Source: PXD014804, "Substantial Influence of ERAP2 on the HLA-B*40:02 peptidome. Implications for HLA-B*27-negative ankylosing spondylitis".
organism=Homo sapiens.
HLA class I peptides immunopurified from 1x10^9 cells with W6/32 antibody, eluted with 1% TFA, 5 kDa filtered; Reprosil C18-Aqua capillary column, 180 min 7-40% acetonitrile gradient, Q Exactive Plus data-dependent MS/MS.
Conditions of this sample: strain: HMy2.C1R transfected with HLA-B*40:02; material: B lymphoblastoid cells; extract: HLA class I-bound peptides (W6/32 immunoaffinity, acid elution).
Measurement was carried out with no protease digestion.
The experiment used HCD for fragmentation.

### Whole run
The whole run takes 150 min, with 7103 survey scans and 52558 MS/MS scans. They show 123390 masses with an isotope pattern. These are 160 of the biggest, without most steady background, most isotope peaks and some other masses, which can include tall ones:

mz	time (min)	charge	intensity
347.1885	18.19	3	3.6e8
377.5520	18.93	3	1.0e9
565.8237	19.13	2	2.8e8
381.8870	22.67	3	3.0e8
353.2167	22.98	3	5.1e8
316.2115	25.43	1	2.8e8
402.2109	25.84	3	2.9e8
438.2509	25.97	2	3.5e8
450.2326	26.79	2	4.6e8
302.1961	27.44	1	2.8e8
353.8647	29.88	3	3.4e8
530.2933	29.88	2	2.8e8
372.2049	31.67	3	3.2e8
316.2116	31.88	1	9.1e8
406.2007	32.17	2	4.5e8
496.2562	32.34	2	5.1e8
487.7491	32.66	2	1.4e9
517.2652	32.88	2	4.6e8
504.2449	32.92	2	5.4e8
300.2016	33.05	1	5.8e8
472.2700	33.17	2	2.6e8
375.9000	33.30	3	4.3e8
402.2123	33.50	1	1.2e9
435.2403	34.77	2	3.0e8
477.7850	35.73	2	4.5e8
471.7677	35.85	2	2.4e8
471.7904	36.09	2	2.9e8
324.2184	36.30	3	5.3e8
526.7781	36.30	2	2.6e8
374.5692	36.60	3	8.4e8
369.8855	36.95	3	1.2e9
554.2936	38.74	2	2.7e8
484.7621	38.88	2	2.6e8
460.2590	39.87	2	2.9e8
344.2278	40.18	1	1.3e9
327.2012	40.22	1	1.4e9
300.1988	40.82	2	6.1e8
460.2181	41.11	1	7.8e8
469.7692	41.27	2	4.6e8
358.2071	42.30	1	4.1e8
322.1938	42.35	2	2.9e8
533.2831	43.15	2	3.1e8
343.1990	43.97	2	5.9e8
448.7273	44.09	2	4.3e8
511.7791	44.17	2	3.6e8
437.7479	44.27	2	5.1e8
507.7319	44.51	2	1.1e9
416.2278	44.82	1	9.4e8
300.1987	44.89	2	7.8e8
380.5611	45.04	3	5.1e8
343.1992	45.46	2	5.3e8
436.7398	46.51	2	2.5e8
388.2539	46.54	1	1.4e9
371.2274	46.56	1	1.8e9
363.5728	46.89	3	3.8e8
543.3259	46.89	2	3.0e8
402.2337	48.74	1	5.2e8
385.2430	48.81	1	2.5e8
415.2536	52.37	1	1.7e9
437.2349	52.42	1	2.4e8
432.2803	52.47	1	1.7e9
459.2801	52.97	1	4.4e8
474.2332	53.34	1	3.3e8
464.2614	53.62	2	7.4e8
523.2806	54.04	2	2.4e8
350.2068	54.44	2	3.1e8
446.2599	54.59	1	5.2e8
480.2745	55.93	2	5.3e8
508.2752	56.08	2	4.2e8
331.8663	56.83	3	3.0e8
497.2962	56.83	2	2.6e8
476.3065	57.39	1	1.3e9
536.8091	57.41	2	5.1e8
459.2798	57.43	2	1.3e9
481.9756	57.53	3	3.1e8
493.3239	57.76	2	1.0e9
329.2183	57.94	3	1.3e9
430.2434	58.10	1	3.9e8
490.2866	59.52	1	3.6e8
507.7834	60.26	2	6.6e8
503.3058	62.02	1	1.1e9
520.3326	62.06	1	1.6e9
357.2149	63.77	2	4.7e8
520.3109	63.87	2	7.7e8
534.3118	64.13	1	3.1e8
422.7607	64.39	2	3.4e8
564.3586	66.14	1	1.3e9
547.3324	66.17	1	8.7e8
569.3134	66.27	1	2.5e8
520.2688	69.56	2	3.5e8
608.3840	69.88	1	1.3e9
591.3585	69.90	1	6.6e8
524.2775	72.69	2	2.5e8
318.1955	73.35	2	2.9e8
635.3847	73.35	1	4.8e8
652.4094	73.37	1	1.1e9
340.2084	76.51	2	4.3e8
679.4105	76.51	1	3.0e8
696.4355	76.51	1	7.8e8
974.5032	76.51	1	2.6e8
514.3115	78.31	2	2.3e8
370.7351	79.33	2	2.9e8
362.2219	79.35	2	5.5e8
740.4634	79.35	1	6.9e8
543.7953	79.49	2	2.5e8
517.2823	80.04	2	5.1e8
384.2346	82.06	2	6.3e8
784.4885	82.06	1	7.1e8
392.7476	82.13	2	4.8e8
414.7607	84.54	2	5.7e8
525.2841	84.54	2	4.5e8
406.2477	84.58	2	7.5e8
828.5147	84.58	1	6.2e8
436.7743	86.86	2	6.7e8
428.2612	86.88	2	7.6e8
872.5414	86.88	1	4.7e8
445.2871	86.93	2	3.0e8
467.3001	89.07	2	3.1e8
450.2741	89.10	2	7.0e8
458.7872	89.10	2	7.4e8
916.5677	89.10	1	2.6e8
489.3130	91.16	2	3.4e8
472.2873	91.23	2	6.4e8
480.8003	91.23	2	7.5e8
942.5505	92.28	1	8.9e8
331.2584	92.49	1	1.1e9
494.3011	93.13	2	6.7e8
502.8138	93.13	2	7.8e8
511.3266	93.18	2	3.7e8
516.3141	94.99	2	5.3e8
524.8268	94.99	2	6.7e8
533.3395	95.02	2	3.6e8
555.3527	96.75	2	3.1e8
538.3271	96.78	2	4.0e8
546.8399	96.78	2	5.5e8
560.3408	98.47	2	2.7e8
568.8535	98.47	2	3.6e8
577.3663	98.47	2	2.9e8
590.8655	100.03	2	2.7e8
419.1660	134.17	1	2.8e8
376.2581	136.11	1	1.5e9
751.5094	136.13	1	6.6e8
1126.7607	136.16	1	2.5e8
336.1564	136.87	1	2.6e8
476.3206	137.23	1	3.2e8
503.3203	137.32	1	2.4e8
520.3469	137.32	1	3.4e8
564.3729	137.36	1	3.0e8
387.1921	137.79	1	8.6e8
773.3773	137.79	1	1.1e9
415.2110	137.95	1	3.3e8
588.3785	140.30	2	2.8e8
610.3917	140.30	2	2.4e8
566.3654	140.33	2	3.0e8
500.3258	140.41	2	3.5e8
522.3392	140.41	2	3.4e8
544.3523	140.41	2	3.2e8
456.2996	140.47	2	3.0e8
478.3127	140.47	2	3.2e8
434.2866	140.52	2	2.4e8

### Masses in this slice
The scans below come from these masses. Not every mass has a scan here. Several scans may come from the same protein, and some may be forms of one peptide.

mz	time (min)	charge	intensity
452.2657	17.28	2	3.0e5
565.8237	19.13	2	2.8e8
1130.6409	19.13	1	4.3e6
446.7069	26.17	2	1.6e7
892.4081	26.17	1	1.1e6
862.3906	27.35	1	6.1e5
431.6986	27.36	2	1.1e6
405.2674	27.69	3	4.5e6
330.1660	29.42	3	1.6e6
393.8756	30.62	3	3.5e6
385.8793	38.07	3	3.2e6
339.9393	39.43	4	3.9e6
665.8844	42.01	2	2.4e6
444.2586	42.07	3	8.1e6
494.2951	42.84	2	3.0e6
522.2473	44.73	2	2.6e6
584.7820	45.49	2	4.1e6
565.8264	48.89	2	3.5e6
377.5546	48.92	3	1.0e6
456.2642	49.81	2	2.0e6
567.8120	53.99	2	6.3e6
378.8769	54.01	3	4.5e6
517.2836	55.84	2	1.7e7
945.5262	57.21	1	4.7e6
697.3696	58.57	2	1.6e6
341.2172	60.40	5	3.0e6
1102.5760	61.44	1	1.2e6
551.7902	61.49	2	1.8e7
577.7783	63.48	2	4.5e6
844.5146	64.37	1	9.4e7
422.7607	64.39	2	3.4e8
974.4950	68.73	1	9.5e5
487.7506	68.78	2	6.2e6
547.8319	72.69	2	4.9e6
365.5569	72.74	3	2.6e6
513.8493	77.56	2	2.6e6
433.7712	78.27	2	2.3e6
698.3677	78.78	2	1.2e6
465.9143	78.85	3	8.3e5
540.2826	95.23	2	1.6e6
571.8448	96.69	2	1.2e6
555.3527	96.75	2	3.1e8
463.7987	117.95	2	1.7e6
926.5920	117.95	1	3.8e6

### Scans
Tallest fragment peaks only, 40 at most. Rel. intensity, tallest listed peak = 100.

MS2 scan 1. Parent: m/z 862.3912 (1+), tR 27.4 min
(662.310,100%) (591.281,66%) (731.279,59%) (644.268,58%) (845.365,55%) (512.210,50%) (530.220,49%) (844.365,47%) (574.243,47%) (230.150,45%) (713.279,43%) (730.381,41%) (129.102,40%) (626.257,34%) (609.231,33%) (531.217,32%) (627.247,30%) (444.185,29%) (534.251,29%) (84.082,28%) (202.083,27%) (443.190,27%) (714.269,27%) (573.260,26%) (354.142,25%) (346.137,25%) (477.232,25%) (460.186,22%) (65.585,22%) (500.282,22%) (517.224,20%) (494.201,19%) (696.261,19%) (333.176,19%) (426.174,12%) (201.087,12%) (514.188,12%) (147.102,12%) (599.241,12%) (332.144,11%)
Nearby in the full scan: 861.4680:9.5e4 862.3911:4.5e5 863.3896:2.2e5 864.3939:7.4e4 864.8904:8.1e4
Possible identities:
  AEAGGGSNSL, probability 0.99
From: FERM domain-containing protein 4A (FRMD4A, Q9P2Q2)
Peak labels: y8 at 662.31, y7 at 591.28, b8 at 644.27, precursor-NH3 at 845.37, b7-H2O at 512.21, b7 at 530.22, y7-NH3 at 574.24, b9-H2O at 713.28, b8-H2O at 626.26, y6 at 534.25, internal SN at 202.08, b6 at 443.19, b9-NH3 at 714.27, y7-H2O at 573.26, internal GSNS at 346.14, y5 at 477.23, y6-NH3 at 517.22, y3 at 333.18, b2 at 201.09

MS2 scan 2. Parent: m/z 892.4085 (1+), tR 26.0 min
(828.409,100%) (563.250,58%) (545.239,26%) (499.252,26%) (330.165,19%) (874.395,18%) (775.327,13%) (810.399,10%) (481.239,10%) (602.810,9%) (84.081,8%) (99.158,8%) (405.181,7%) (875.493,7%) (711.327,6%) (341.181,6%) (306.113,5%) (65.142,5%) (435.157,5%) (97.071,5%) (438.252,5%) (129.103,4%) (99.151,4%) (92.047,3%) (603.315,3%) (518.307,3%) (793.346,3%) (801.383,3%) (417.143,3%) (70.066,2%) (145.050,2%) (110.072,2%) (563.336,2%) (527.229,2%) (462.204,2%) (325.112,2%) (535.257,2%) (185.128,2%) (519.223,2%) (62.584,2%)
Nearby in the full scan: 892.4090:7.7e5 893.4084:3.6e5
Possible identities:
  KEM[+15.9949]GTPDV, probability 0.99
From: Large ribosomal subunit protein eL31 (RPL31, P62899)
Peak labels: precursor-CH4SO at 828.41, b5 at 563.25, b5-H2O at 545.24, b5-CH4SO at 499.25, y3 at 330.17, precursor-H2O at 874.40, b7 at 775.33, Imm-K-NH3 at 84.08, b3 at 405.18, b7-CH4SO at 711.33, b3-CH4SO at 341.18, internal M[+15.9949]GT at 306.11, internal EM[+15.9949]GT at 435.16, Imm-P at 70.07, b4 at 462.20, a5 at 535.26

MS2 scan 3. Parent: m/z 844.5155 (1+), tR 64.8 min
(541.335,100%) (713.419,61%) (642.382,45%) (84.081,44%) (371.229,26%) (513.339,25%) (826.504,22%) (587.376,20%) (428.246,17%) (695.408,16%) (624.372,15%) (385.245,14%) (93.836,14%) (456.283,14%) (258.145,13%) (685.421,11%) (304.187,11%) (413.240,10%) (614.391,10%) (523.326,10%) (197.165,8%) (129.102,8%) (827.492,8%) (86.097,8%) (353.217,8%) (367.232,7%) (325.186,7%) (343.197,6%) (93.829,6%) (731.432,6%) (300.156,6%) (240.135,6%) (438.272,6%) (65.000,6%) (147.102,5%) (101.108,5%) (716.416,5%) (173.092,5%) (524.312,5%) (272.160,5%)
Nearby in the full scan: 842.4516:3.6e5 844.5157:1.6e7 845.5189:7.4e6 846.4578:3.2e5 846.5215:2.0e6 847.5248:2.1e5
Possible identities:
  KELGITAL, probability 0.99
From: Small ribosomal subunit protein uS11 (RPS14, P62263)
Peak labels: b5 at 541.34, b7 at 713.42, b6 at 642.38, Imm-K-NH3 at 84.08, b3 at 371.23, a5 at 513.34, precursor-H2O at 826.50, y6 at 587.38, b4 at 428.25, b7-H2O at 695.41, b6-H2O at 624.37, internal LGIT at 385.25, y5-H2O at 456.28, b2 at 258.15, a7 at 685.42, y3 at 304.19, internal ELGI at 413.24, a6 at 614.39, b5-H2O at 523.33, precursor-NH3 at 827.49, Imm-L/I at 86.10, internal GITA at 343.20, internal ELG at 300.16, a1 at 101.11, y7 at 716.42, internal TA at 173.09, b5-NH3 at 524.31, internal GIT at 272.16

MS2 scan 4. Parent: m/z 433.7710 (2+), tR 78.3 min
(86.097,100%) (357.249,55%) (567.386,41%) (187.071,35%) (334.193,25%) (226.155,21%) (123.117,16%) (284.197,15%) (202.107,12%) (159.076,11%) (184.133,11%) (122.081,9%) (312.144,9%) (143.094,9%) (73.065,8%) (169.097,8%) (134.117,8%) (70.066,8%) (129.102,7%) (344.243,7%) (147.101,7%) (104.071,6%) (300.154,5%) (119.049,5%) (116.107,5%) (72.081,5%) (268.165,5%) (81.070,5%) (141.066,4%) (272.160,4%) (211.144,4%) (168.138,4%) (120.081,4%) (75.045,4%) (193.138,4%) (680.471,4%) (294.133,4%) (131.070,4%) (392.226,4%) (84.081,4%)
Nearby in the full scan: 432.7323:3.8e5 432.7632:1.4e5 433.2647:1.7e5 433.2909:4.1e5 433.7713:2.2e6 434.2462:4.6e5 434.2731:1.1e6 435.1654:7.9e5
Possible identities:
  GEIPLPKL, probability 0.85
  none of these, probability 0.15
From: Protein GPR107 (GPR107, Q5VW38)
Peak labels: Imm-L/I at 86.10, y3 at 357.25, y5 at 567.39, b2 at 187.07, internal PK at 226.16, y5++ at 284.20, a2 at 159.08, Imm-P at 70.07, b3 at 300.15, a3 at 272.16, internal IP at 211.14, y6 at 680.47, Imm-K-NH3 at 84.08

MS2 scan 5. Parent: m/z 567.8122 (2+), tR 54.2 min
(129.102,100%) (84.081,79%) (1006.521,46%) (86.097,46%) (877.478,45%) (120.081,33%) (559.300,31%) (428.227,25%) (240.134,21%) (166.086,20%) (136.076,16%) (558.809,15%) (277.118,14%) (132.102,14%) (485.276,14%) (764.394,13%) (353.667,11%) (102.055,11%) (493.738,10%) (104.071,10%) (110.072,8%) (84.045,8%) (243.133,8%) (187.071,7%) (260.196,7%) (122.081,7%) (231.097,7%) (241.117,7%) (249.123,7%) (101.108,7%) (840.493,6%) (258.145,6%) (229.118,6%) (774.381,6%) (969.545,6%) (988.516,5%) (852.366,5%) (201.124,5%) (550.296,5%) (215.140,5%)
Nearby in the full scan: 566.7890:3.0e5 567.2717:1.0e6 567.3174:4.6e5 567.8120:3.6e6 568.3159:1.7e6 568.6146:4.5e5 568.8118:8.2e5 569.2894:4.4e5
Possible identities:
  KELARIEEF, probability 0.99
From: Centrosomal P4.1-associated protein (CPAP, Q9HC77)
Peak labels: Imm-K-NH3 at 84.08, y8 at 1006.52, Imm-L/I at 86.10, y7 at 877.48, Imm-F at 120.08, precursor-NH3++ at 559.30, b2-H2O at 240.13, y1 at 166.09, precursor-H2O++ at 558.81, y2-H2O at 277.12, b8++ at 485.28, y6 at 764.39, Imm-E at 102.06, Imm-E-H2O at 84.05, internal EL at 243.13, b2-NH3 at 241.12, a1 at 101.11, b7 at 840.49, b2 at 258.15, b8 at 969.55, y8-H2O at 988.52, internal EL-CO at 215.14

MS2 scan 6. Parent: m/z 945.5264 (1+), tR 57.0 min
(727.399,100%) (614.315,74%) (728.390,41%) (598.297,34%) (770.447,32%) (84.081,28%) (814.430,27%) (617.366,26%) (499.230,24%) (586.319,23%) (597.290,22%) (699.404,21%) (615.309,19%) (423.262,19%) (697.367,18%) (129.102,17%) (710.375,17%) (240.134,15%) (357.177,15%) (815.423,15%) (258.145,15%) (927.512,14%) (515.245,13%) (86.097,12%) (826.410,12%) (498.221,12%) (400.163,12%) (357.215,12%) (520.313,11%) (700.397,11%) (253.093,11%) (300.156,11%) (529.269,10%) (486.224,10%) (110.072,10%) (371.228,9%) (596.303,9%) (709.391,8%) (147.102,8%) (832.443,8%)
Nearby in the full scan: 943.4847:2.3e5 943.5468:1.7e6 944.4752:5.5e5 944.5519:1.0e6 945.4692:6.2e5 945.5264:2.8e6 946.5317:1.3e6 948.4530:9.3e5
Possible identities:
  KEEQVISL, probability 0.95
From: Small ribosomal subunit protein uS11 (RPS14, P62263)
Peak labels: b6 at 727.40, b5 at 614.32, Imm-K-NH3 at 84.08, b7 at 814.43, a5 at 586.32, b5-NH3 at 597.29, a6 at 699.40, b6-NH3 at 710.38, internal EQV at 357.18, b2 at 258.15, precursor-H2O at 927.51, b4 at 515.25, Imm-L/I at 86.10, b4-NH3 at 498.22, b5-H2O at 596.30, b6-H2O at 709.39

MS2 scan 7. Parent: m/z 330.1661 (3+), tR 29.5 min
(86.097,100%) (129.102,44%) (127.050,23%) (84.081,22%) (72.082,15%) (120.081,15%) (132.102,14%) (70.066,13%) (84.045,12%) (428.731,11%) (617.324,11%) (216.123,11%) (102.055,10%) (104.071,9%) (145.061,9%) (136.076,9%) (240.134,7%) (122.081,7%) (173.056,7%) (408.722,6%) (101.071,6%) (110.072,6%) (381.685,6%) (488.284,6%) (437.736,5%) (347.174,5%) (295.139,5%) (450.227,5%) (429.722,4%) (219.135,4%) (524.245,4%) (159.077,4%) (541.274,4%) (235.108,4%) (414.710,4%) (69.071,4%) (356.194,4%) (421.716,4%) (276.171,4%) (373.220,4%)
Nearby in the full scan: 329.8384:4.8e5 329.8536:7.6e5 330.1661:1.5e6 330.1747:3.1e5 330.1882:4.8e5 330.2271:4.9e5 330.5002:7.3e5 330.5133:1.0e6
Possible identities:
  GDFKQGHSI, probability 0.99
From: TELO2-interacting protein 1 homolog (TTI1, O43156)
Peak labels: Imm-L/I at 86.10, Imm-K-NH3 at 84.08, Imm-F at 120.08, y1 at 132.10, Imm-Q-NH3 at 84.05, a2 at 145.06, b2 at 173.06, y7++ at 408.72, Imm-Q at 101.07, Imm-H at 110.07, y2 at 219.14, y5-NH3 at 524.25, y5 at 541.27, y3 at 356.19

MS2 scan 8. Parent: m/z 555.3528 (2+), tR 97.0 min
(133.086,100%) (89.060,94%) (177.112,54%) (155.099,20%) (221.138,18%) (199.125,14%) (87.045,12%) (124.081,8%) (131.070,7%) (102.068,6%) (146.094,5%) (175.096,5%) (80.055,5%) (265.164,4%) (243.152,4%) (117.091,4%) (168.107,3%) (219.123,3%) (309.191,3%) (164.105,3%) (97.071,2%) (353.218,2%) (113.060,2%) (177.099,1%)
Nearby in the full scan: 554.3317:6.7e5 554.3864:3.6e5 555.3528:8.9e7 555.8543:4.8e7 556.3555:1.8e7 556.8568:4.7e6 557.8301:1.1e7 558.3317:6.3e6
Possible identities: no peptide assigned

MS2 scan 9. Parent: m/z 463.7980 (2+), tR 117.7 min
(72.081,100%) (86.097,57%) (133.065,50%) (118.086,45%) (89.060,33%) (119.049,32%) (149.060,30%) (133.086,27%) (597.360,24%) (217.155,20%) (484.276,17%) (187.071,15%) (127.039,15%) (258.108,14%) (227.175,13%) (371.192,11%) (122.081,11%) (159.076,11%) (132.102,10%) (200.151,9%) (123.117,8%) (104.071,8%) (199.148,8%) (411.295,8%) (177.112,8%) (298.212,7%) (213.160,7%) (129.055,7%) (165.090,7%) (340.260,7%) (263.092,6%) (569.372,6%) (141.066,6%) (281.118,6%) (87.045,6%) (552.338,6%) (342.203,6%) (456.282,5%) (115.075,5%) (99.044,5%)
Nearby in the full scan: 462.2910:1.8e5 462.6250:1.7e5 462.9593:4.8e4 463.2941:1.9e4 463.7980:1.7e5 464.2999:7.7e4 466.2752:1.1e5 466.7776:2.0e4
Possible identities:
  GEALILLVV, probability 0.99
From: Transmembrane emp24 domain-containing protein 7 (TMED7, Q9Y3B3)
Peak labels: Imm-V at 72.08, Imm-L/I at 86.10, y1 at 118.09, b6 at 597.36, y2 at 217.16, b5 at 484.28, b2 at 187.07, b3 at 258.11, internal LI at 227.18, b4 at 371.19, a2 at 159.08, internal ALIL at 411.30, internal ALI at 298.21, internal LV at 213.16, internal LIL at 340.26, a5 at 456.28

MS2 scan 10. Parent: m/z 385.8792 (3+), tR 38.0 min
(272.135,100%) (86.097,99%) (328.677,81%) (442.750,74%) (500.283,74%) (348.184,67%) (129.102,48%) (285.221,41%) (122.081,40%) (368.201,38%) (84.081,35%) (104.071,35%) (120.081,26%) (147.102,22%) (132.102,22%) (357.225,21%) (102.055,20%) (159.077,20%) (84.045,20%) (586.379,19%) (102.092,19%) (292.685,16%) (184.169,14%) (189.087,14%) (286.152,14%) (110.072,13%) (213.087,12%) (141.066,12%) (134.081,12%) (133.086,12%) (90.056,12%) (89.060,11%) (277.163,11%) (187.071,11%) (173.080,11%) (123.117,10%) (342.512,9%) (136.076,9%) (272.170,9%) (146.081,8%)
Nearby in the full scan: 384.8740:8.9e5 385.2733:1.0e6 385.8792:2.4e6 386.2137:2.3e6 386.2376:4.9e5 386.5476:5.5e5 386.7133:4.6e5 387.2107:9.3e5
Possible identities:
  RDIRDPRDL, probability 0.90
From: Nuclear receptor coactivator 5 (NCOA5, Q9HCD5)
Peak labels: b2 at 272.14, Imm-L/I at 86.10, b5++ at 328.68, y7++ at 442.75, y4 at 500.28, b6-H2O++ at 368.20, y1 at 132.10, a3 at 357.23, internal DP at 213.09

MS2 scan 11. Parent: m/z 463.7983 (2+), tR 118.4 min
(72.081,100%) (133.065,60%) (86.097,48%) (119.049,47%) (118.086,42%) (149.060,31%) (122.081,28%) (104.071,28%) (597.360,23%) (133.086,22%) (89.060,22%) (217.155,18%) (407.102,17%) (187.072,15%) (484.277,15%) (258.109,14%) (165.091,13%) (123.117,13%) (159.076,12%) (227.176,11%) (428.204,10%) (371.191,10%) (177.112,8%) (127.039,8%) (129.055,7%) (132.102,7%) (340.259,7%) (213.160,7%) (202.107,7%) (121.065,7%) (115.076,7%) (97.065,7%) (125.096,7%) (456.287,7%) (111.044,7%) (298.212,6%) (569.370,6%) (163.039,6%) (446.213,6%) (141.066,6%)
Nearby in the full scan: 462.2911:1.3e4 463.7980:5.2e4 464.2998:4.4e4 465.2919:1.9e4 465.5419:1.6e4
The same precursor as scan 9. Shared peaks include that scan's b2, b3, b4, b5, b6, y1 and y2.
Possible identities:
  GEALILLVV, probability 0.99
From: Transmembrane emp24 domain-containing protein 7 (TMED7, Q9Y3B3)
Peak labels: Imm-V at 72.08, Imm-L/I at 86.10, y1 at 118.09, b6 at 597.36, y2 at 217.16, b2 at 187.07, b5 at 484.28, b3 at 258.11, a2 at 159.08, internal LI at 227.18, b4 at 371.19, internal LIL at 340.26, internal LV at 213.16, internal ALI at 298.21, a6 at 569.37

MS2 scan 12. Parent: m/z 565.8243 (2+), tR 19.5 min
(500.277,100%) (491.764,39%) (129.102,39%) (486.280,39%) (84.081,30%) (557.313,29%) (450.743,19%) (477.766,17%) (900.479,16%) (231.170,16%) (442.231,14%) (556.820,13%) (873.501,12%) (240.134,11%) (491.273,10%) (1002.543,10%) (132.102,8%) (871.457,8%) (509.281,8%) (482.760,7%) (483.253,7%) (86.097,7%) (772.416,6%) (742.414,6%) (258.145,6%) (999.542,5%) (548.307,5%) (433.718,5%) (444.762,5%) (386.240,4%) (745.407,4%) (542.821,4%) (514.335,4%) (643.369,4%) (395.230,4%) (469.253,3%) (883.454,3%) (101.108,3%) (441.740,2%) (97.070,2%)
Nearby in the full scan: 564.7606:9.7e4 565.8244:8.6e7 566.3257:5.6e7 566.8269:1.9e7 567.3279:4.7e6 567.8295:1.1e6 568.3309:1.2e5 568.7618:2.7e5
Possible identities:
  KEKKEEQVI, probability 0.99
From: Small ribosomal subunit protein uS11 (RPS14, P62263)
Peak labels: b8++ at 500.28, b8-NH3++ at 491.76, Imm-K-NH3 at 84.08, precursor-NH3++ at 557.31, b7++ at 450.74, b7 at 900.48, y2 at 231.17, b7-NH3++ at 442.23, precursor-H2O++ at 556.82, y7 at 873.50, b2-H2O at 240.13, b8-H2O++ at 491.27, y8 at 1002.54, y1 at 132.10, Imm-L/I at 86.10, b6 at 772.42, b2 at 258.15, b8 at 999.54, b3 at 386.24, y6 at 745.41, b4 at 514.34, b7-NH3 at 883.45, a1 at 101.11, b7-H2O++ at 441.74

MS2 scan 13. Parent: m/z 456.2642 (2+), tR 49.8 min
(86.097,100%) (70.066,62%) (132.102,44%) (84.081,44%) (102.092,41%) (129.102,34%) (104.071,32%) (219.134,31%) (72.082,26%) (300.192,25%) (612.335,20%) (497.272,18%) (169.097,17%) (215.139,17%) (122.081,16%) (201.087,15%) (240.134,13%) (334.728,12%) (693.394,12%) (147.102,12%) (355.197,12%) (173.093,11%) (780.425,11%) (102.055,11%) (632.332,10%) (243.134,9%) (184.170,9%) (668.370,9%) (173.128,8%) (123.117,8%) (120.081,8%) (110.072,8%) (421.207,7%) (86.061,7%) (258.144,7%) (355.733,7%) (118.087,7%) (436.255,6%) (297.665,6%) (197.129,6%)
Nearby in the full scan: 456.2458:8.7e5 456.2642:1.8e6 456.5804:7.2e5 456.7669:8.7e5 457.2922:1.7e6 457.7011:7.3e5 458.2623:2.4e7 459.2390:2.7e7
Possible identities:
  KEPAAPVSI, probability 0.99
From: LIM and SH3 domain protein 1 (LASP1, Q14847)
Peak labels: Imm-L/I at 86.10, Imm-P at 70.07, y1 at 132.10, Imm-K-NH3 at 84.08, y2 at 219.13, Imm-V at 72.08, y3-H2O at 300.19, b5 at 497.27, internal PA at 169.10, b2-H2O at 240.13, b7 at 693.39, b3 at 355.20, b8 at 780.43, Imm-E at 102.06, b2 at 258.14, internal PAAPV at 436.26, b6++ at 297.67, internal PV at 197.13

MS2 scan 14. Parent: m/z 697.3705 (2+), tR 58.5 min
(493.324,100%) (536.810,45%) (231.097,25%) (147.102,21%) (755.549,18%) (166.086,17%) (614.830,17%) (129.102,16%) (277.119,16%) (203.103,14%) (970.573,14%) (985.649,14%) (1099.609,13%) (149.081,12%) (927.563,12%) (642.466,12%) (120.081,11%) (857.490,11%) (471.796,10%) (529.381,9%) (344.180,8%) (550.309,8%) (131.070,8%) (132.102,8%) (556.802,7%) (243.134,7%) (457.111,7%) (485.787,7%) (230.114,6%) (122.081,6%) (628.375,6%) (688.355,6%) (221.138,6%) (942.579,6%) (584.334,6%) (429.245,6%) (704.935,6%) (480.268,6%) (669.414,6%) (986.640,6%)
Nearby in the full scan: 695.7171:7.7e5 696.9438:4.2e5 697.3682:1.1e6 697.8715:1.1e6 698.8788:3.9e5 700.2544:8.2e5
Possible identities:
  REKTITQIEEF, probability 0.99
From: Polycomb protein SUZ12 (SUZ12, Q15022)
Peak labels: y1 at 166.09, b10++ at 614.83, y2-H2O at 277.12, b8 at 970.57, b9 at 1099.61, Imm-F at 120.08, b7 at 857.49, b9++ at 550.31, b8++ at 485.79, b5 at 628.38, b7++ at 429.25

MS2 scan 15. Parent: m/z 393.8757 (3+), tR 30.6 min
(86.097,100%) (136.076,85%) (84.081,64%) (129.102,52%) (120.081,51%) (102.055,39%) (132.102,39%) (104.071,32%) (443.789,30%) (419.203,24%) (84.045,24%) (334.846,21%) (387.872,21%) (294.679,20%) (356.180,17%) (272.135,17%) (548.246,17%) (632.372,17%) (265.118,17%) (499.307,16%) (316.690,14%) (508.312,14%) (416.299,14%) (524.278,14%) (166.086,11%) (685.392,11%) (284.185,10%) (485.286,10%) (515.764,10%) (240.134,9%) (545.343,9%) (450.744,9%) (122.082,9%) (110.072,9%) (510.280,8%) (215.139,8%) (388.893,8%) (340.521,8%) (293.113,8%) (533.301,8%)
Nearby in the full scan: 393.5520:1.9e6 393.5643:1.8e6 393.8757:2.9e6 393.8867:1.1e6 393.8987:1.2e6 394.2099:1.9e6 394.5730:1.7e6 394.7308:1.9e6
Possible identities:
  RDFESEKRL, probability 0.99
From: Unconventional myosin-XVIIIa (MYO18A, Q92614)
Peak labels: Imm-L/I at 86.10, Imm-K-NH3 at 84.08, Imm-F at 120.08, Imm-E at 102.06, y1 at 132.10, b3 at 419.20, Imm-E-H2O at 84.05, precursor-H2O+++ at 387.87, b2 at 272.14, b4 at 548.25, y5 at 632.37, y5++ at 316.69, y3 at 416.30, y4 at 545.34

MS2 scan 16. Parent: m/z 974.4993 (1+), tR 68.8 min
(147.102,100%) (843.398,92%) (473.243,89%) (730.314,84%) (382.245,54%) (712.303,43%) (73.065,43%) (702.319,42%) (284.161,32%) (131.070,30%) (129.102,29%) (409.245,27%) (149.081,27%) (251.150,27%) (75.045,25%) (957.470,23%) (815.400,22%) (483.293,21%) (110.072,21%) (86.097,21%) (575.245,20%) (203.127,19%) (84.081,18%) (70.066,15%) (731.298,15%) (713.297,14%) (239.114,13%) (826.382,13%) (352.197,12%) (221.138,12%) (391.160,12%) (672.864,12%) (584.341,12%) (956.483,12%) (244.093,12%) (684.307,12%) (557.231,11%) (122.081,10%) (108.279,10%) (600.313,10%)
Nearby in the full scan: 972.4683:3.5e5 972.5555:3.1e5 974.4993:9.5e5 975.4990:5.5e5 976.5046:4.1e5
Possible identities:
  NEFTTHIL, probability 0.99
From: Replication protein A 32 kDa subunit (RPA2, P15927)
Peak labels: b7 at 843.40, b6 at 730.31, y3 at 382.25, b6-H2O at 712.30, a6 at 702.32, internal HI at 251.15, precursor-NH3 at 957.47, a7 at 815.40, y4 at 483.29, Imm-H at 110.07, Imm-L/I at 86.10, b5-H2O at 575.25, internal TH at 239.11, internal THI at 352.20, b3 at 391.16, y5 at 584.34, precursor-H2O at 956.48, b2 at 244.09

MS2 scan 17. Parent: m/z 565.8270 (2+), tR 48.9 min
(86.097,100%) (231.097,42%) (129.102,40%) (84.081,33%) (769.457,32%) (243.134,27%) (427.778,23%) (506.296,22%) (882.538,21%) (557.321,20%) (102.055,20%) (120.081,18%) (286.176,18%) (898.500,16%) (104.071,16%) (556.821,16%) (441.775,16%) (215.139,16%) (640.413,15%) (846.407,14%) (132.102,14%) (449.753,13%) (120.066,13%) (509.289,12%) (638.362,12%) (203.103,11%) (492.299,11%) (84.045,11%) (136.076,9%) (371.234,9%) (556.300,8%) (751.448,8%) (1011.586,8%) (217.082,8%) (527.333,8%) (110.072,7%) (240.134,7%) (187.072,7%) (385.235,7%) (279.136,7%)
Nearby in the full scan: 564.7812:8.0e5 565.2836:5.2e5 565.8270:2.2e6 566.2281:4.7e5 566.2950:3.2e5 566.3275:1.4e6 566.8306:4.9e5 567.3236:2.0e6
Possible identities:
  REKIIELET, probability 0.98
From: Centrosomal P4.1-associated protein (CPAP, Q9HC77)
Peak labels: Imm-L/I at 86.10, y2-H2O at 231.10, Imm-K-NH3 at 84.08, b6 at 769.46, internal IE at 243.13, b8++ at 506.30, b7 at 882.54, precursor-NH3++ at 557.32, y1-H2O at 102.06, precursor-H2O++ at 556.82, b7++ at 441.78, internal IE-CO at 215.14, b5 at 640.41, y1 at 120.07, Imm-E-H2O at 84.05, b6-H2O at 751.45, b8 at 1011.59, b4 at 527.33, b6++ at 385.24

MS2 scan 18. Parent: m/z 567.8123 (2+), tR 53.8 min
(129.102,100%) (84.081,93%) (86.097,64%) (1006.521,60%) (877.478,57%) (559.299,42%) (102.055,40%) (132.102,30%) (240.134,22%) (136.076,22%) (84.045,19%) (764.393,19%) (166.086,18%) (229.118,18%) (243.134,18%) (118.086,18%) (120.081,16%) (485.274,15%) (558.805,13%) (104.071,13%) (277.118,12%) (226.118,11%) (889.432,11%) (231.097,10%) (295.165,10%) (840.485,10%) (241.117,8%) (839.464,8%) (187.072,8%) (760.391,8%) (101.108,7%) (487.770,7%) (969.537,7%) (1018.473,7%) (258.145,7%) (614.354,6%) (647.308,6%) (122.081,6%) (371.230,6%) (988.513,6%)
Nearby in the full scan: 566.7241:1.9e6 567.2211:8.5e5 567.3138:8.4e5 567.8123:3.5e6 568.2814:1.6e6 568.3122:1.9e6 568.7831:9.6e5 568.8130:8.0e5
The same precursor as scan 5 and at about the same time. Shared peaks include scan 5's b2, b8, b8++, y1, y6, y7 and y8.
Possible identities:
  KELARIEEF, probability 0.99
From: Centrosomal P4.1-associated protein (CPAP, Q9HC77)
Peak labels: Imm-K-NH3 at 84.08, Imm-L/I at 86.10, y8 at 1006.52, y7 at 877.48, precursor-NH3++ at 559.30, Imm-E at 102.06, b2-H2O at 240.13, Imm-E-H2O at 84.05, y6 at 764.39, y1 at 166.09, internal EL at 243.13, Imm-F at 120.08, b8++ at 485.27, precursor-H2O++ at 558.81, y2-H2O at 277.12, b2-NH3 at 241.12, a1 at 101.11, b8 at 969.54, b2 at 258.15, b3 at 371.23, y8-H2O at 988.51

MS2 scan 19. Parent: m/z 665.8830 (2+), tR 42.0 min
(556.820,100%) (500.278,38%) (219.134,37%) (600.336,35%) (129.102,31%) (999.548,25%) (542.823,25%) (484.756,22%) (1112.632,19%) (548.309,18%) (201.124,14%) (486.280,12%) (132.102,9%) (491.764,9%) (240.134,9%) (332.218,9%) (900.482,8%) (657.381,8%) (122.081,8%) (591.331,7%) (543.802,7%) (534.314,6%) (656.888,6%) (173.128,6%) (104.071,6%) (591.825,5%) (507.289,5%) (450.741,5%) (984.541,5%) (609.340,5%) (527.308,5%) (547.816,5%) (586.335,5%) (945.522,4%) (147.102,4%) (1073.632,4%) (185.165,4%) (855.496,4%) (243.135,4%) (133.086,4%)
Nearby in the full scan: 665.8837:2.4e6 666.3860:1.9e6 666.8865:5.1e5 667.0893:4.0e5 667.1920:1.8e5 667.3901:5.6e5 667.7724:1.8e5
Relative to scan 12, the neutral mass is about 200.12 Da heavier. Shared peaks include scan 12's b7, b7++, b8, b8++ and y1. Shifted by that mass: scan 12's y6 to 945.52 (y8 here).
Possible identities:
  KEKKEEQVISL, probability 0.99
From: Small ribosomal subunit protein uS11 (RPS14, P62263)
Peak labels: b9++ at 556.82, b8++ at 500.28, y2 at 219.13, b10++ at 600.34, b8 at 999.55, b9 at 1112.63, b9-NH3++ at 548.31, y2-H2O at 201.12, y1 at 132.10, b8-NH3++ at 491.76, b2-H2O at 240.13, y3 at 332.22, b7 at 900.48, b10-H2O++ at 591.33, b10-NH3++ at 591.83, b7++ at 450.74, b9-H2O++ at 547.82, y8 at 945.52

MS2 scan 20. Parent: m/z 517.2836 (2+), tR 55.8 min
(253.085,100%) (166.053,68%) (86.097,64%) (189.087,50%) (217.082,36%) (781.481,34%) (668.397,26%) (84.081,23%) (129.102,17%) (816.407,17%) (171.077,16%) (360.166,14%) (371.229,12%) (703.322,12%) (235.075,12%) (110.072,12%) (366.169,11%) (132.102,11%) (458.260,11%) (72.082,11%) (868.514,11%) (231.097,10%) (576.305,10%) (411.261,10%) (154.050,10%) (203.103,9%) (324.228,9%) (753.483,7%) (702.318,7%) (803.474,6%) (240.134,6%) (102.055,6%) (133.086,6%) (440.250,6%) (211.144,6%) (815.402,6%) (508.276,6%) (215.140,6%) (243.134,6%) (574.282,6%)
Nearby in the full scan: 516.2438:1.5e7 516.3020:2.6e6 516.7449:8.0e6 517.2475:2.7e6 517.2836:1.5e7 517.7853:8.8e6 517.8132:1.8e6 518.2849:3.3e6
Possible identities:
  KEISPLLSM[+15.9949], probability 0.99
From: Short transient receptor potential channel 4-associated protein (TRPC4AP, Q8TEL6)
Peak labels: y2 at 253.09, y1 at 166.05, Imm-L/I at 86.10, y2-CH4SO at 189.09, b7 at 781.48, b6 at 668.40, Imm-K-NH3 at 84.08, b3 at 371.23, y2-H2O at 235.08, y3 at 366.17, b4 at 458.26, b8 at 868.51, y5 at 576.31, internal ISPL at 411.26, internal PLL at 324.23, a7 at 753.48, b2-H2O at 240.13, Imm-E at 102.06, b4-H2O at 440.25, internal PL at 211.14, precursor-H2O++ at 508.28, internal EI-CO at 215.14, internal EI at 243.13

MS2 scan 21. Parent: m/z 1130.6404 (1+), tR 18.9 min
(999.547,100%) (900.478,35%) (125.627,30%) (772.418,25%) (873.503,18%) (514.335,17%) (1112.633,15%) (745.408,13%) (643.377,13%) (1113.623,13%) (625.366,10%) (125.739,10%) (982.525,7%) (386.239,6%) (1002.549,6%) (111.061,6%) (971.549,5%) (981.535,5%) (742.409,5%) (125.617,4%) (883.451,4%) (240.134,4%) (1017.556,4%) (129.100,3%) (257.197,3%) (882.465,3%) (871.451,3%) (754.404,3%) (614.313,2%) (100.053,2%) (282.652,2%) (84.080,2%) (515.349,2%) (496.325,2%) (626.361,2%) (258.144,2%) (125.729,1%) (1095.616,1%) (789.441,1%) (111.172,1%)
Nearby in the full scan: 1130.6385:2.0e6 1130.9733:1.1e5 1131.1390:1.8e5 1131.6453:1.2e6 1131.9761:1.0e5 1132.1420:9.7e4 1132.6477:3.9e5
Same neutral mass as scan 12, at another charge. Shared peaks include scan 12's b3, b4, b6, b7, b8, y6, y7 and y8.
Possible identities:
  KEKKEEQVI, probability 0.99
From: Small ribosomal subunit protein uS11 (RPS14, P62263)
Peak labels: b8 at 999.55, b7 at 900.48, b6 at 772.42, y7 at 873.50, b4 at 514.34, precursor-H2O at 1112.63, y6 at 745.41, b5 at 643.38, precursor-NH3 at 1113.62, b5-H2O at 625.37, b8-NH3 at 982.53, b3 at 386.24, y8 at 1002.55, a8 at 971.55, b8-H2O at 981.54, b7-NH3 at 883.45, internal KK at 257.20, b7-H2O at 882.47, b6-H2O at 754.40, Imm-K-NH3 at 84.08, b4-H2O at 496.33, b2 at 258.14

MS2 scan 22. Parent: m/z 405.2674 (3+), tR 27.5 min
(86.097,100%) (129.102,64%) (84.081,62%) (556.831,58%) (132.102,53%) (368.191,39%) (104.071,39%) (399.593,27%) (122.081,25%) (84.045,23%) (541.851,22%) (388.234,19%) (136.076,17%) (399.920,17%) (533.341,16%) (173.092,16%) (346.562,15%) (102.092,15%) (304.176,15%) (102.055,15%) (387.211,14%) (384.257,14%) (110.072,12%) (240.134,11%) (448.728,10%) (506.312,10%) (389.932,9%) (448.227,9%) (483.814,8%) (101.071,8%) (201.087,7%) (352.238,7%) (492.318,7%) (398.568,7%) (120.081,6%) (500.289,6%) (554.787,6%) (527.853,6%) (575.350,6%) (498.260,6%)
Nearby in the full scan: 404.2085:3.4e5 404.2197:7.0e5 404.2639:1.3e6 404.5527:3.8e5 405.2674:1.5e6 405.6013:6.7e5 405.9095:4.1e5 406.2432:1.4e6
Possible identities:
  KEKKLVKEVI, probability 0.60
  none of these, probability 0.40
From: Electron transfer flavoprotein subunit beta (ETFB, P38117), if the peptide is right
Peak labels: Imm-L/I at 86.10, Imm-K-NH3 at 84.08, y1 at 132.10, precursor-NH3+++ at 399.59, Imm-E-H2O at 84.05, b9++ at 541.85, b9-NH3++ at 533.34, Imm-E at 102.06, b2-H2O at 240.13, b8++ at 492.32

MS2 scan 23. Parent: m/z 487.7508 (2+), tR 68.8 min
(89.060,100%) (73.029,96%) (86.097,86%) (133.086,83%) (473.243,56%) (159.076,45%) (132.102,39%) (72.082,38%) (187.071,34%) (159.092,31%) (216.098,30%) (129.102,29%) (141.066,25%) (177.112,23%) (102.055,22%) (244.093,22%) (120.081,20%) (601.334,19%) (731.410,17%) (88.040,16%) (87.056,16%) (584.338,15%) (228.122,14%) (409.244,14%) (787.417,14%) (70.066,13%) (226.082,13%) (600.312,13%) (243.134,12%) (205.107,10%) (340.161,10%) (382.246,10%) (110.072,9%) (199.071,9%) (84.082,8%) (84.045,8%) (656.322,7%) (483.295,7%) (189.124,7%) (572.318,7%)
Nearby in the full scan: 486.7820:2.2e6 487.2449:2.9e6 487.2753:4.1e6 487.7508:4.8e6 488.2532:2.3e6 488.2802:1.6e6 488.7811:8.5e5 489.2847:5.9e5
The same neutral mass as scan 16, in a different charge state and at about the same time. Shared peaks include scan 16's b2, y3, y4 and y5.
Possible identities:
  NEFTTHIL, probability 0.99
From: Replication protein A 32 kDa subunit (RPA2, P15927)
Peak labels: Imm-L/I at 86.10, y1 at 132.10, a2 at 216.10, Imm-E at 102.06, b2 at 244.09, Imm-F at 120.08, y6 at 731.41, a1 at 87.06, y5 at 584.34, b2-H2O at 226.08, internal TTH at 340.16, y3 at 382.25, Imm-H at 110.07, Imm-E-H2O at 84.05, y4 at 483.30

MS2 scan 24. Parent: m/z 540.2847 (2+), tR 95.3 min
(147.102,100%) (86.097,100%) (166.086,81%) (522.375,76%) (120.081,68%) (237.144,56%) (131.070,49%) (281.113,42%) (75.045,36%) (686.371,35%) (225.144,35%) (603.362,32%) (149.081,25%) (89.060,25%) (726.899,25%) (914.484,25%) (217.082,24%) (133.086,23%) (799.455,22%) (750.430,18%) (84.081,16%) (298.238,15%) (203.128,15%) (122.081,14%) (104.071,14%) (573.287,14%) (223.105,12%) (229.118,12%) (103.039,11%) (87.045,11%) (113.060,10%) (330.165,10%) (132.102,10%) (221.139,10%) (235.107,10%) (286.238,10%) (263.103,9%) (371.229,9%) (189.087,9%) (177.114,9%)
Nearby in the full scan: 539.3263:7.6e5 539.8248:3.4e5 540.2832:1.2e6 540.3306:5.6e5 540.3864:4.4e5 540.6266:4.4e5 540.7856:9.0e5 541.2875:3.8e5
Possible identities:
  KELSDLLDF, probability 0.98
From: Transcription factor E2-alpha (TCF3, P15923) (or a close relative)
Peak labels: Imm-L/I at 86.10, y1 at 166.09, Imm-F at 120.08, y2 at 281.11, b6 at 686.37, b8 at 914.48, b7 at 799.46, Imm-K-NH3 at 84.08, b5 at 573.29, internal ELS at 330.17, y2-H2O at 263.10, b3 at 371.23

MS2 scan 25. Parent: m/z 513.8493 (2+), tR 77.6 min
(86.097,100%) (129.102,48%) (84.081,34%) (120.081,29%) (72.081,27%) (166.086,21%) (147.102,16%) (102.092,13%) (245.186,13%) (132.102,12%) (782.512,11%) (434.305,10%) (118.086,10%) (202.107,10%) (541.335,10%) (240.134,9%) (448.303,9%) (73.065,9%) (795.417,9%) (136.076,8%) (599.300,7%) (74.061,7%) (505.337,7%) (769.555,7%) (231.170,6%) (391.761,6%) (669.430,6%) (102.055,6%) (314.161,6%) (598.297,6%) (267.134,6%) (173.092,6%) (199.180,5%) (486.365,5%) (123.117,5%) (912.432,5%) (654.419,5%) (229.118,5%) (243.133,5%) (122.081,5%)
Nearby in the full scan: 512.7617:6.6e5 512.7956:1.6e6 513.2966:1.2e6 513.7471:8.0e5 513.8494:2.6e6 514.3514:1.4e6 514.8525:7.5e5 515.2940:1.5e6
Possible identities:
  KEIVAIKIL, probability 0.70
  KEALVKLLL, probability 0.20
  none of these, probability 0.10
From: Homeodomain-interacting protein kinase 1 (HIPK1, Q86Z02), if the peptide is right
Peak labels (first sequence): Imm-L/I at 86.10, Imm-K-NH3 at 84.08, Imm-V at 72.08, y2 at 245.19, y1 at 132.10, b7 at 782.51, b5 at 541.34, b2-H2O at 240.13, b8++ at 448.30, precursor-NH3++ at 505.34, y7 at 769.56, b7++ at 391.76, Imm-E at 102.06, y4 at 486.37, b6 at 654.42, internal EI at 243.13

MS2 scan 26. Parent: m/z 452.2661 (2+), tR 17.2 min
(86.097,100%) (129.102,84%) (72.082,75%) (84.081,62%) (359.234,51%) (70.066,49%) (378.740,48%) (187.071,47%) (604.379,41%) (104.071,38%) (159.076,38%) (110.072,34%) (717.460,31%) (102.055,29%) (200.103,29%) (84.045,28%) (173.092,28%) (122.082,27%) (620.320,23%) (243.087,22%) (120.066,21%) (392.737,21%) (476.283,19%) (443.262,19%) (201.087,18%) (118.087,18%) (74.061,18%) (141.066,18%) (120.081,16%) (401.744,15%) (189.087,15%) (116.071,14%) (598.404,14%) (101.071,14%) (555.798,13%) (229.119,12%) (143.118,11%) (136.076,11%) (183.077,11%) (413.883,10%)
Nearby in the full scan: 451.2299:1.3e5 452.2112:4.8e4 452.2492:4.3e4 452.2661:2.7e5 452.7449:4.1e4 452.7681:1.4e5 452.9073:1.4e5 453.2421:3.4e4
Possible identities:
  GEIKRTVT, probability 0.60
  ADIKTVRT, probability 0.35
From: Zinc finger protein 592 (ZNF592, Q92610) (or a close relative), if the peptide is right
Peak labels (first sequence): Imm-L/I at 86.10, Imm-V at 72.08, Imm-K-NH3 at 84.08, y6++ at 359.23, b2 at 187.07, y5 at 604.38, a2 at 159.08, y6 at 717.46, y1-H2O at 102.06, Imm-E-H2O at 84.05, y1 at 120.07, b7++ at 392.74, y4 at 476.28, precursor-H2O++ at 443.26, Imm-T at 74.06

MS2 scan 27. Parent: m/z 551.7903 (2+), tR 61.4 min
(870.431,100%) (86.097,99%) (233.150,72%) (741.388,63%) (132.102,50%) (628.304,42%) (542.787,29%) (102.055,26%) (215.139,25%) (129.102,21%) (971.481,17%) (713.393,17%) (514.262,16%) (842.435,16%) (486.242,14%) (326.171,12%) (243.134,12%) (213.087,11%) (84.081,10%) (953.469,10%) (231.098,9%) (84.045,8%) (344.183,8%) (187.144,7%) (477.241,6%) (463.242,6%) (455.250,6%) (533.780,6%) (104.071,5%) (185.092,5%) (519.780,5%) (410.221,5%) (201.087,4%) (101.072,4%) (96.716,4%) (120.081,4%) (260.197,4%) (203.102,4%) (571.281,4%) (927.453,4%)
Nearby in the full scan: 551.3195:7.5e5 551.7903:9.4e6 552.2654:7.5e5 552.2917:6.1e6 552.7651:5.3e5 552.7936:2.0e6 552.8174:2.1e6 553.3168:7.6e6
Possible identities:
  REIDGGLETL, probability 0.99
From: Electron transfer flavoprotein subunit beta (ETFB, P38117)
Peak labels: b8 at 870.43, Imm-L/I at 86.10, y2 at 233.15, b7 at 741.39, y1 at 132.10, b6 at 628.30, precursor-H2O++ at 542.79, Imm-E at 102.06, y2-H2O at 215.14, b9 at 971.48, a7 at 713.39, b4 at 514.26, a8 at 842.44, b9++ at 486.24, internal EI at 243.13, internal ET-H2O at 213.09, b9-H2O at 953.47, internal ET at 231.10, Imm-E-H2O at 84.05, y3-H2O at 344.18, b9-H2O++ at 477.24, internal ET-CO at 203.10, b5 at 571.28

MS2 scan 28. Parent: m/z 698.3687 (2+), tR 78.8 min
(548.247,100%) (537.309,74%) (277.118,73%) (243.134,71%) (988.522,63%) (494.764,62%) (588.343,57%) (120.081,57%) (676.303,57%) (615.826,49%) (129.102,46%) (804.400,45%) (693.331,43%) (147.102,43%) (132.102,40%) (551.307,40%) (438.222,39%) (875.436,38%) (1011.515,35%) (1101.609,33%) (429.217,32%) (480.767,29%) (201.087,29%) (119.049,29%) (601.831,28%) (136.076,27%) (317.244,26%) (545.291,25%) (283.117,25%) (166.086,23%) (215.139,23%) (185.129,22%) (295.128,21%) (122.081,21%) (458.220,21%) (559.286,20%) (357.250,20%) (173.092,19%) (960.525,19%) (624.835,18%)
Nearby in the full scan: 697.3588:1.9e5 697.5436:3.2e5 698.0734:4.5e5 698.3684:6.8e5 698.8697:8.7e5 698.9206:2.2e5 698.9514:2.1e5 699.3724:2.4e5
Possible identities:
  REFDQKALLEF, probability 0.99
From: Guanine nucleotide-binding protein subunit alpha-12 (GNA12, Q03113)
Peak labels: b4 at 548.25, y2-H2O at 277.12, internal LE at 243.13, b8 at 988.52, b8++ at 494.76, Imm-F at 120.08, b5 at 676.30, b10++ at 615.83, b6 at 804.40, b9++ at 551.31, b7++ at 438.22, b7 at 875.44, b9 at 1101.61, b7-H2O++ at 429.22, y1 at 166.09, internal LE-CO at 215.14, internal AL at 185.13, y2 at 295.13, a8 at 960.53

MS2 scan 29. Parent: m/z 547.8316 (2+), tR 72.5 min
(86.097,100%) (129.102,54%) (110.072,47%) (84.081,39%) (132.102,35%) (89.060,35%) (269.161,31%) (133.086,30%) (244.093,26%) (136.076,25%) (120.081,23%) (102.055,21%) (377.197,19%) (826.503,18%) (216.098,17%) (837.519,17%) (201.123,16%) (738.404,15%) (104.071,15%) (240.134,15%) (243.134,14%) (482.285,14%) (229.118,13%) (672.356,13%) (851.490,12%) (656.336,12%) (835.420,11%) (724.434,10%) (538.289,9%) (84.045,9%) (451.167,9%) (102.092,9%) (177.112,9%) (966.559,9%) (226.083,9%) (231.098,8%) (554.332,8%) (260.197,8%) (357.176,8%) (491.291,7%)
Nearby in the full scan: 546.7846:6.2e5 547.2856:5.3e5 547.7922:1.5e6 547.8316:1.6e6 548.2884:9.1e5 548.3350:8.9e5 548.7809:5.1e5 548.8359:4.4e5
Compared with scan 3, the neutral mass is about 250.14 Da heavier. Moved by the same mass: scan 3's y3 to 554.33 (y5 here), y6 to 837.52 (y8 here), y7 to 966.56 (y9 here).
Possible identities:
  KELGITALHI, probability 0.99
From: Small ribosomal subunit protein uS11 (RPS14, P62263)
Peak labels: Imm-L/I at 86.10, Imm-H at 110.07, Imm-K-NH3 at 84.08, y1 at 132.10, y2 at 269.16, Imm-E at 102.06, b8 at 826.50, y8 at 837.52, b2-H2O at 240.13, b9++ at 482.29, y7 at 724.43, Imm-E-H2O at 84.05, y9 at 966.56, y5 at 554.33

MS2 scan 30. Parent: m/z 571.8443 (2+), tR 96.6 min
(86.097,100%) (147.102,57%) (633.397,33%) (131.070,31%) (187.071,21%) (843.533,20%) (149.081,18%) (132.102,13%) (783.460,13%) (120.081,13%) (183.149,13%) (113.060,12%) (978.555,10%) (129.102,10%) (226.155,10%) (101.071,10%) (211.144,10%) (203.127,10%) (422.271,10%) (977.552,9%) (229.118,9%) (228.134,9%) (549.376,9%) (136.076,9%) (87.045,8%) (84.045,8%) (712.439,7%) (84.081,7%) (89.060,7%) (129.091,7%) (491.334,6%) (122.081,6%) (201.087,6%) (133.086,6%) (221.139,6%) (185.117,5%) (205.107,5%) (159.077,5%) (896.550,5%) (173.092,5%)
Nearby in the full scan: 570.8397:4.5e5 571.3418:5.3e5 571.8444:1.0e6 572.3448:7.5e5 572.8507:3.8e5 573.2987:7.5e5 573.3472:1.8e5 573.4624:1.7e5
Against scan 4, this peptide measures about 276.15 Da heavier. The peaks in common include that scan's b2. Shifted by that mass, divided by the ion's charge: scan 4's y3 to 633.40 (y5 here), y5 to 843.53 (y7 here), y5++ to 422.27 (y7++ here).
Possible identities:
  GEIPLPKLYI, probability 0.80
  none of these, probability 0.20
From: Protein GPR107 (GPR107, Q5VW38), if the peptide is right
Peak labels: Imm-L/I at 86.10, y5 at 633.40, b2 at 187.07, y7 at 843.53, y1 at 132.10, y7++ at 422.27, internal PLPKL at 549.38, Imm-Y at 136.08, Imm-E-H2O at 84.05, internal PLPKLY at 712.44, Imm-K-NH3 at 84.08, a2 at 159.08

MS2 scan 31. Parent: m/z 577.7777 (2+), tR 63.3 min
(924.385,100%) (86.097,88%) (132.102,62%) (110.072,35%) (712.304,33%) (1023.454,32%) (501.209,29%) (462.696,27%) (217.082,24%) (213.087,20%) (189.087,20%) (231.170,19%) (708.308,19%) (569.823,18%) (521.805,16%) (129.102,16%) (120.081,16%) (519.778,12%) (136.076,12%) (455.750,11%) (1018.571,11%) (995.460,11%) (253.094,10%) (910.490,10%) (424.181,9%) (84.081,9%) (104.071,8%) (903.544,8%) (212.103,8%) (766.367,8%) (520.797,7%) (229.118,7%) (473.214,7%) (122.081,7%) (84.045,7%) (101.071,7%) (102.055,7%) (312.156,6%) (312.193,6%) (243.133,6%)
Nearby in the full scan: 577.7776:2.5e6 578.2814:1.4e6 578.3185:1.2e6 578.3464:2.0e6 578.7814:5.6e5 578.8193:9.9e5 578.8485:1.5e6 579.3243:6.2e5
Possible identities:
  SEFHPNPDVL, probability 0.99
From: Mitofusin-1 (MFN1, Q8IWA4)
Peak labels: b8 at 924.39, Imm-L/I at 86.10, y1 at 132.10, Imm-H at 110.07, b6 at 712.30, b9 at 1023.45, b4 at 501.21, b8++ at 462.70, b2 at 217.08, internal PD at 213.09, a2 at 189.09, y2 at 231.17, Imm-F at 120.08, a9 at 995.46, internal PNPD at 424.18, internal PN at 212.10, a4 at 473.21, Imm-E-H2O at 84.05, Imm-E at 102.06, internal PDV at 312.16

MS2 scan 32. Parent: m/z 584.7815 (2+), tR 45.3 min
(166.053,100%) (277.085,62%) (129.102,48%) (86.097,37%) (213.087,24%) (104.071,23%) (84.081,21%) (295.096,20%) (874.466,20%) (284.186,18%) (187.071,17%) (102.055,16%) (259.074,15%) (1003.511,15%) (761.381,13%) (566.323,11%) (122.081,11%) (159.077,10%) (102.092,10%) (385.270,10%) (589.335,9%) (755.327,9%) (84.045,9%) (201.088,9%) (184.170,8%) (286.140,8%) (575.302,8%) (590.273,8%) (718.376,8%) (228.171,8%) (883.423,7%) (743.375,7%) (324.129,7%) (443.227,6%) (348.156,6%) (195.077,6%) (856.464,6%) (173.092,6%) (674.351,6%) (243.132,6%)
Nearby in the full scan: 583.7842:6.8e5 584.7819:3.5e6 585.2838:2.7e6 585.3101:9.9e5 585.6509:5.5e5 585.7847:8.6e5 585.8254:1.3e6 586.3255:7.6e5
Possible identities:
  GEVKPYSIEM[+15.9949], probability 0.99
From: COMM domain-containing protein 8 (COMMD8, Q9NX08)
Peak labels: y1 at 166.05, y2-H2O at 277.09, Imm-L/I at 86.10, Imm-K-NH3 at 84.08, y2 at 295.10, b8 at 874.47, b2 at 187.07, Imm-E at 102.06, b9 at 1003.51, b7 at 761.38, a2 at 159.08, y6 at 755.33, Imm-E-H2O at 84.05, b3 at 286.14, internal VK at 228.17, y7 at 883.42, b7-H2O at 743.38, internal PYS at 348.16, b8-H2O at 856.46, b6 at 674.35, internal IE at 243.13

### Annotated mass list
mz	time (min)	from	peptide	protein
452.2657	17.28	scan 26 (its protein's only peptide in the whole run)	GEIKRTVT (uncertain)	ZNF592 (or a close relative), if the peptide is right (rests on one peptide)
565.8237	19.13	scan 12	KEKKEEQVI	RPS14
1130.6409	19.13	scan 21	KEKKEEQVI	RPS14
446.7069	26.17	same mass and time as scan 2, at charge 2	KEM[+15.9949]GTPDV	RPL31
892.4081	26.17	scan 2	KEM[+15.9949]GTPDV	RPL31
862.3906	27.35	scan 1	AEAGGGSNSL	FRMD4A
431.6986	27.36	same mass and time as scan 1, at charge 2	AEAGGGSNSL	FRMD4A
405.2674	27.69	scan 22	KEKKLVKEVI (uncertain)	ETFB, if the peptide is right
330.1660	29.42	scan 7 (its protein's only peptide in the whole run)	GDFKQGHSI	TTI1 (rests on one peptide)
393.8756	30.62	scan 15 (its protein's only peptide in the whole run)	RDFESEKRL	MYO18A (rests on one peptide)
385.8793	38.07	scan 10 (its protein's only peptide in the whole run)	RDIRDPRDL	NCOA5 (rests on one peptide)
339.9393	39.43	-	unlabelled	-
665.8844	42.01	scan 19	KEKKEEQVISL	RPS14
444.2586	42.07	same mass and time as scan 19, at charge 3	KEKKEEQVISL	RPS14
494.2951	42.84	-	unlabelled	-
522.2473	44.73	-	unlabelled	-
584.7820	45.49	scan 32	GEVKPYSIEM[+15.9949]	COMMD8
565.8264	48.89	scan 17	REKIIELET	CPAP
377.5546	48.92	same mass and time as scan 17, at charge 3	REKIIELET	CPAP
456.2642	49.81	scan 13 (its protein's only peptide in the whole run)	KEPAAPVSI	LASP1 (rests on one peptide)
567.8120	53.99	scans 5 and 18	KELARIEEF	CPAP
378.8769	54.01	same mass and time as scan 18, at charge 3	KELARIEEF	CPAP
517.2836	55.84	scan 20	KEISPLLSM[+15.9949]	TRPC4AP
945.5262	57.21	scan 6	KEEQVISL	RPS14
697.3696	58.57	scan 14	REKTITQIEEF	SUZ12
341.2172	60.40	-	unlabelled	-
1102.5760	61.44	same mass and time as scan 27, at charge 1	REIDGGLETL	ETFB
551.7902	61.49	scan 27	REIDGGLETL	ETFB
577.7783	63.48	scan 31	SEFHPNPDVL	MFN1
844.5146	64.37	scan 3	KELGITAL	RPS14
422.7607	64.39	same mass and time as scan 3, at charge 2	KELGITAL	RPS14
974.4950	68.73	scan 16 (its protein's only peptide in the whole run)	NEFTTHIL	RPA2 (rests on one peptide)
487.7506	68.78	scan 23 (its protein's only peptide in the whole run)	NEFTTHIL	RPA2 (rests on one peptide)
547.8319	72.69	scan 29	KELGITALHI	RPS14
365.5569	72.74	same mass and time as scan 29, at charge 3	KELGITALHI	RPS14
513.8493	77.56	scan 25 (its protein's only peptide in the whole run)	KEIVAIKIL (uncertain)	HIPK1, if the peptide is right (rests on one peptide)
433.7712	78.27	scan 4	GEIPLPKL	GPR107
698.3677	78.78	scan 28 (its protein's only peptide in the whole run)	REFDQKALLEF	GNA12 (rests on one peptide)
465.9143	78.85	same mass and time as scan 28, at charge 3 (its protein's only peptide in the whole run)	REFDQKALLEF	GNA12 (rests on one peptide)
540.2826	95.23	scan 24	KELSDLLDF	TCF3 (or a close relative)
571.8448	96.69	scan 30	GEIPLPKLYI (uncertain)	GPR107, if the peptide is right
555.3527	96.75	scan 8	likely an ethoxylated polymer, in a series with steps of C2H4O	-
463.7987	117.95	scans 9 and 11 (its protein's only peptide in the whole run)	GEALILLVV	TMED7 (rests on one peptide)
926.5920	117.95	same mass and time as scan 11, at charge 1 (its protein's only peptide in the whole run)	GEALILLVV	TMED7 (rests on one peptide)

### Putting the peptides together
- Scans 3, 6, 12, 19, 21 and 29: 5 peptides of Small ribosomal subunit protein uS11 (RPS14, P62263). These scans cover residues 7-17 and 86-95 of its 151 residues.
- Scans 5, 17 and 18: 2 peptides of Centrosomal P4.1-associated protein (CPAP, Q9HC77). These scans cover residues 907-915 and 954-962 of its 1338 residues.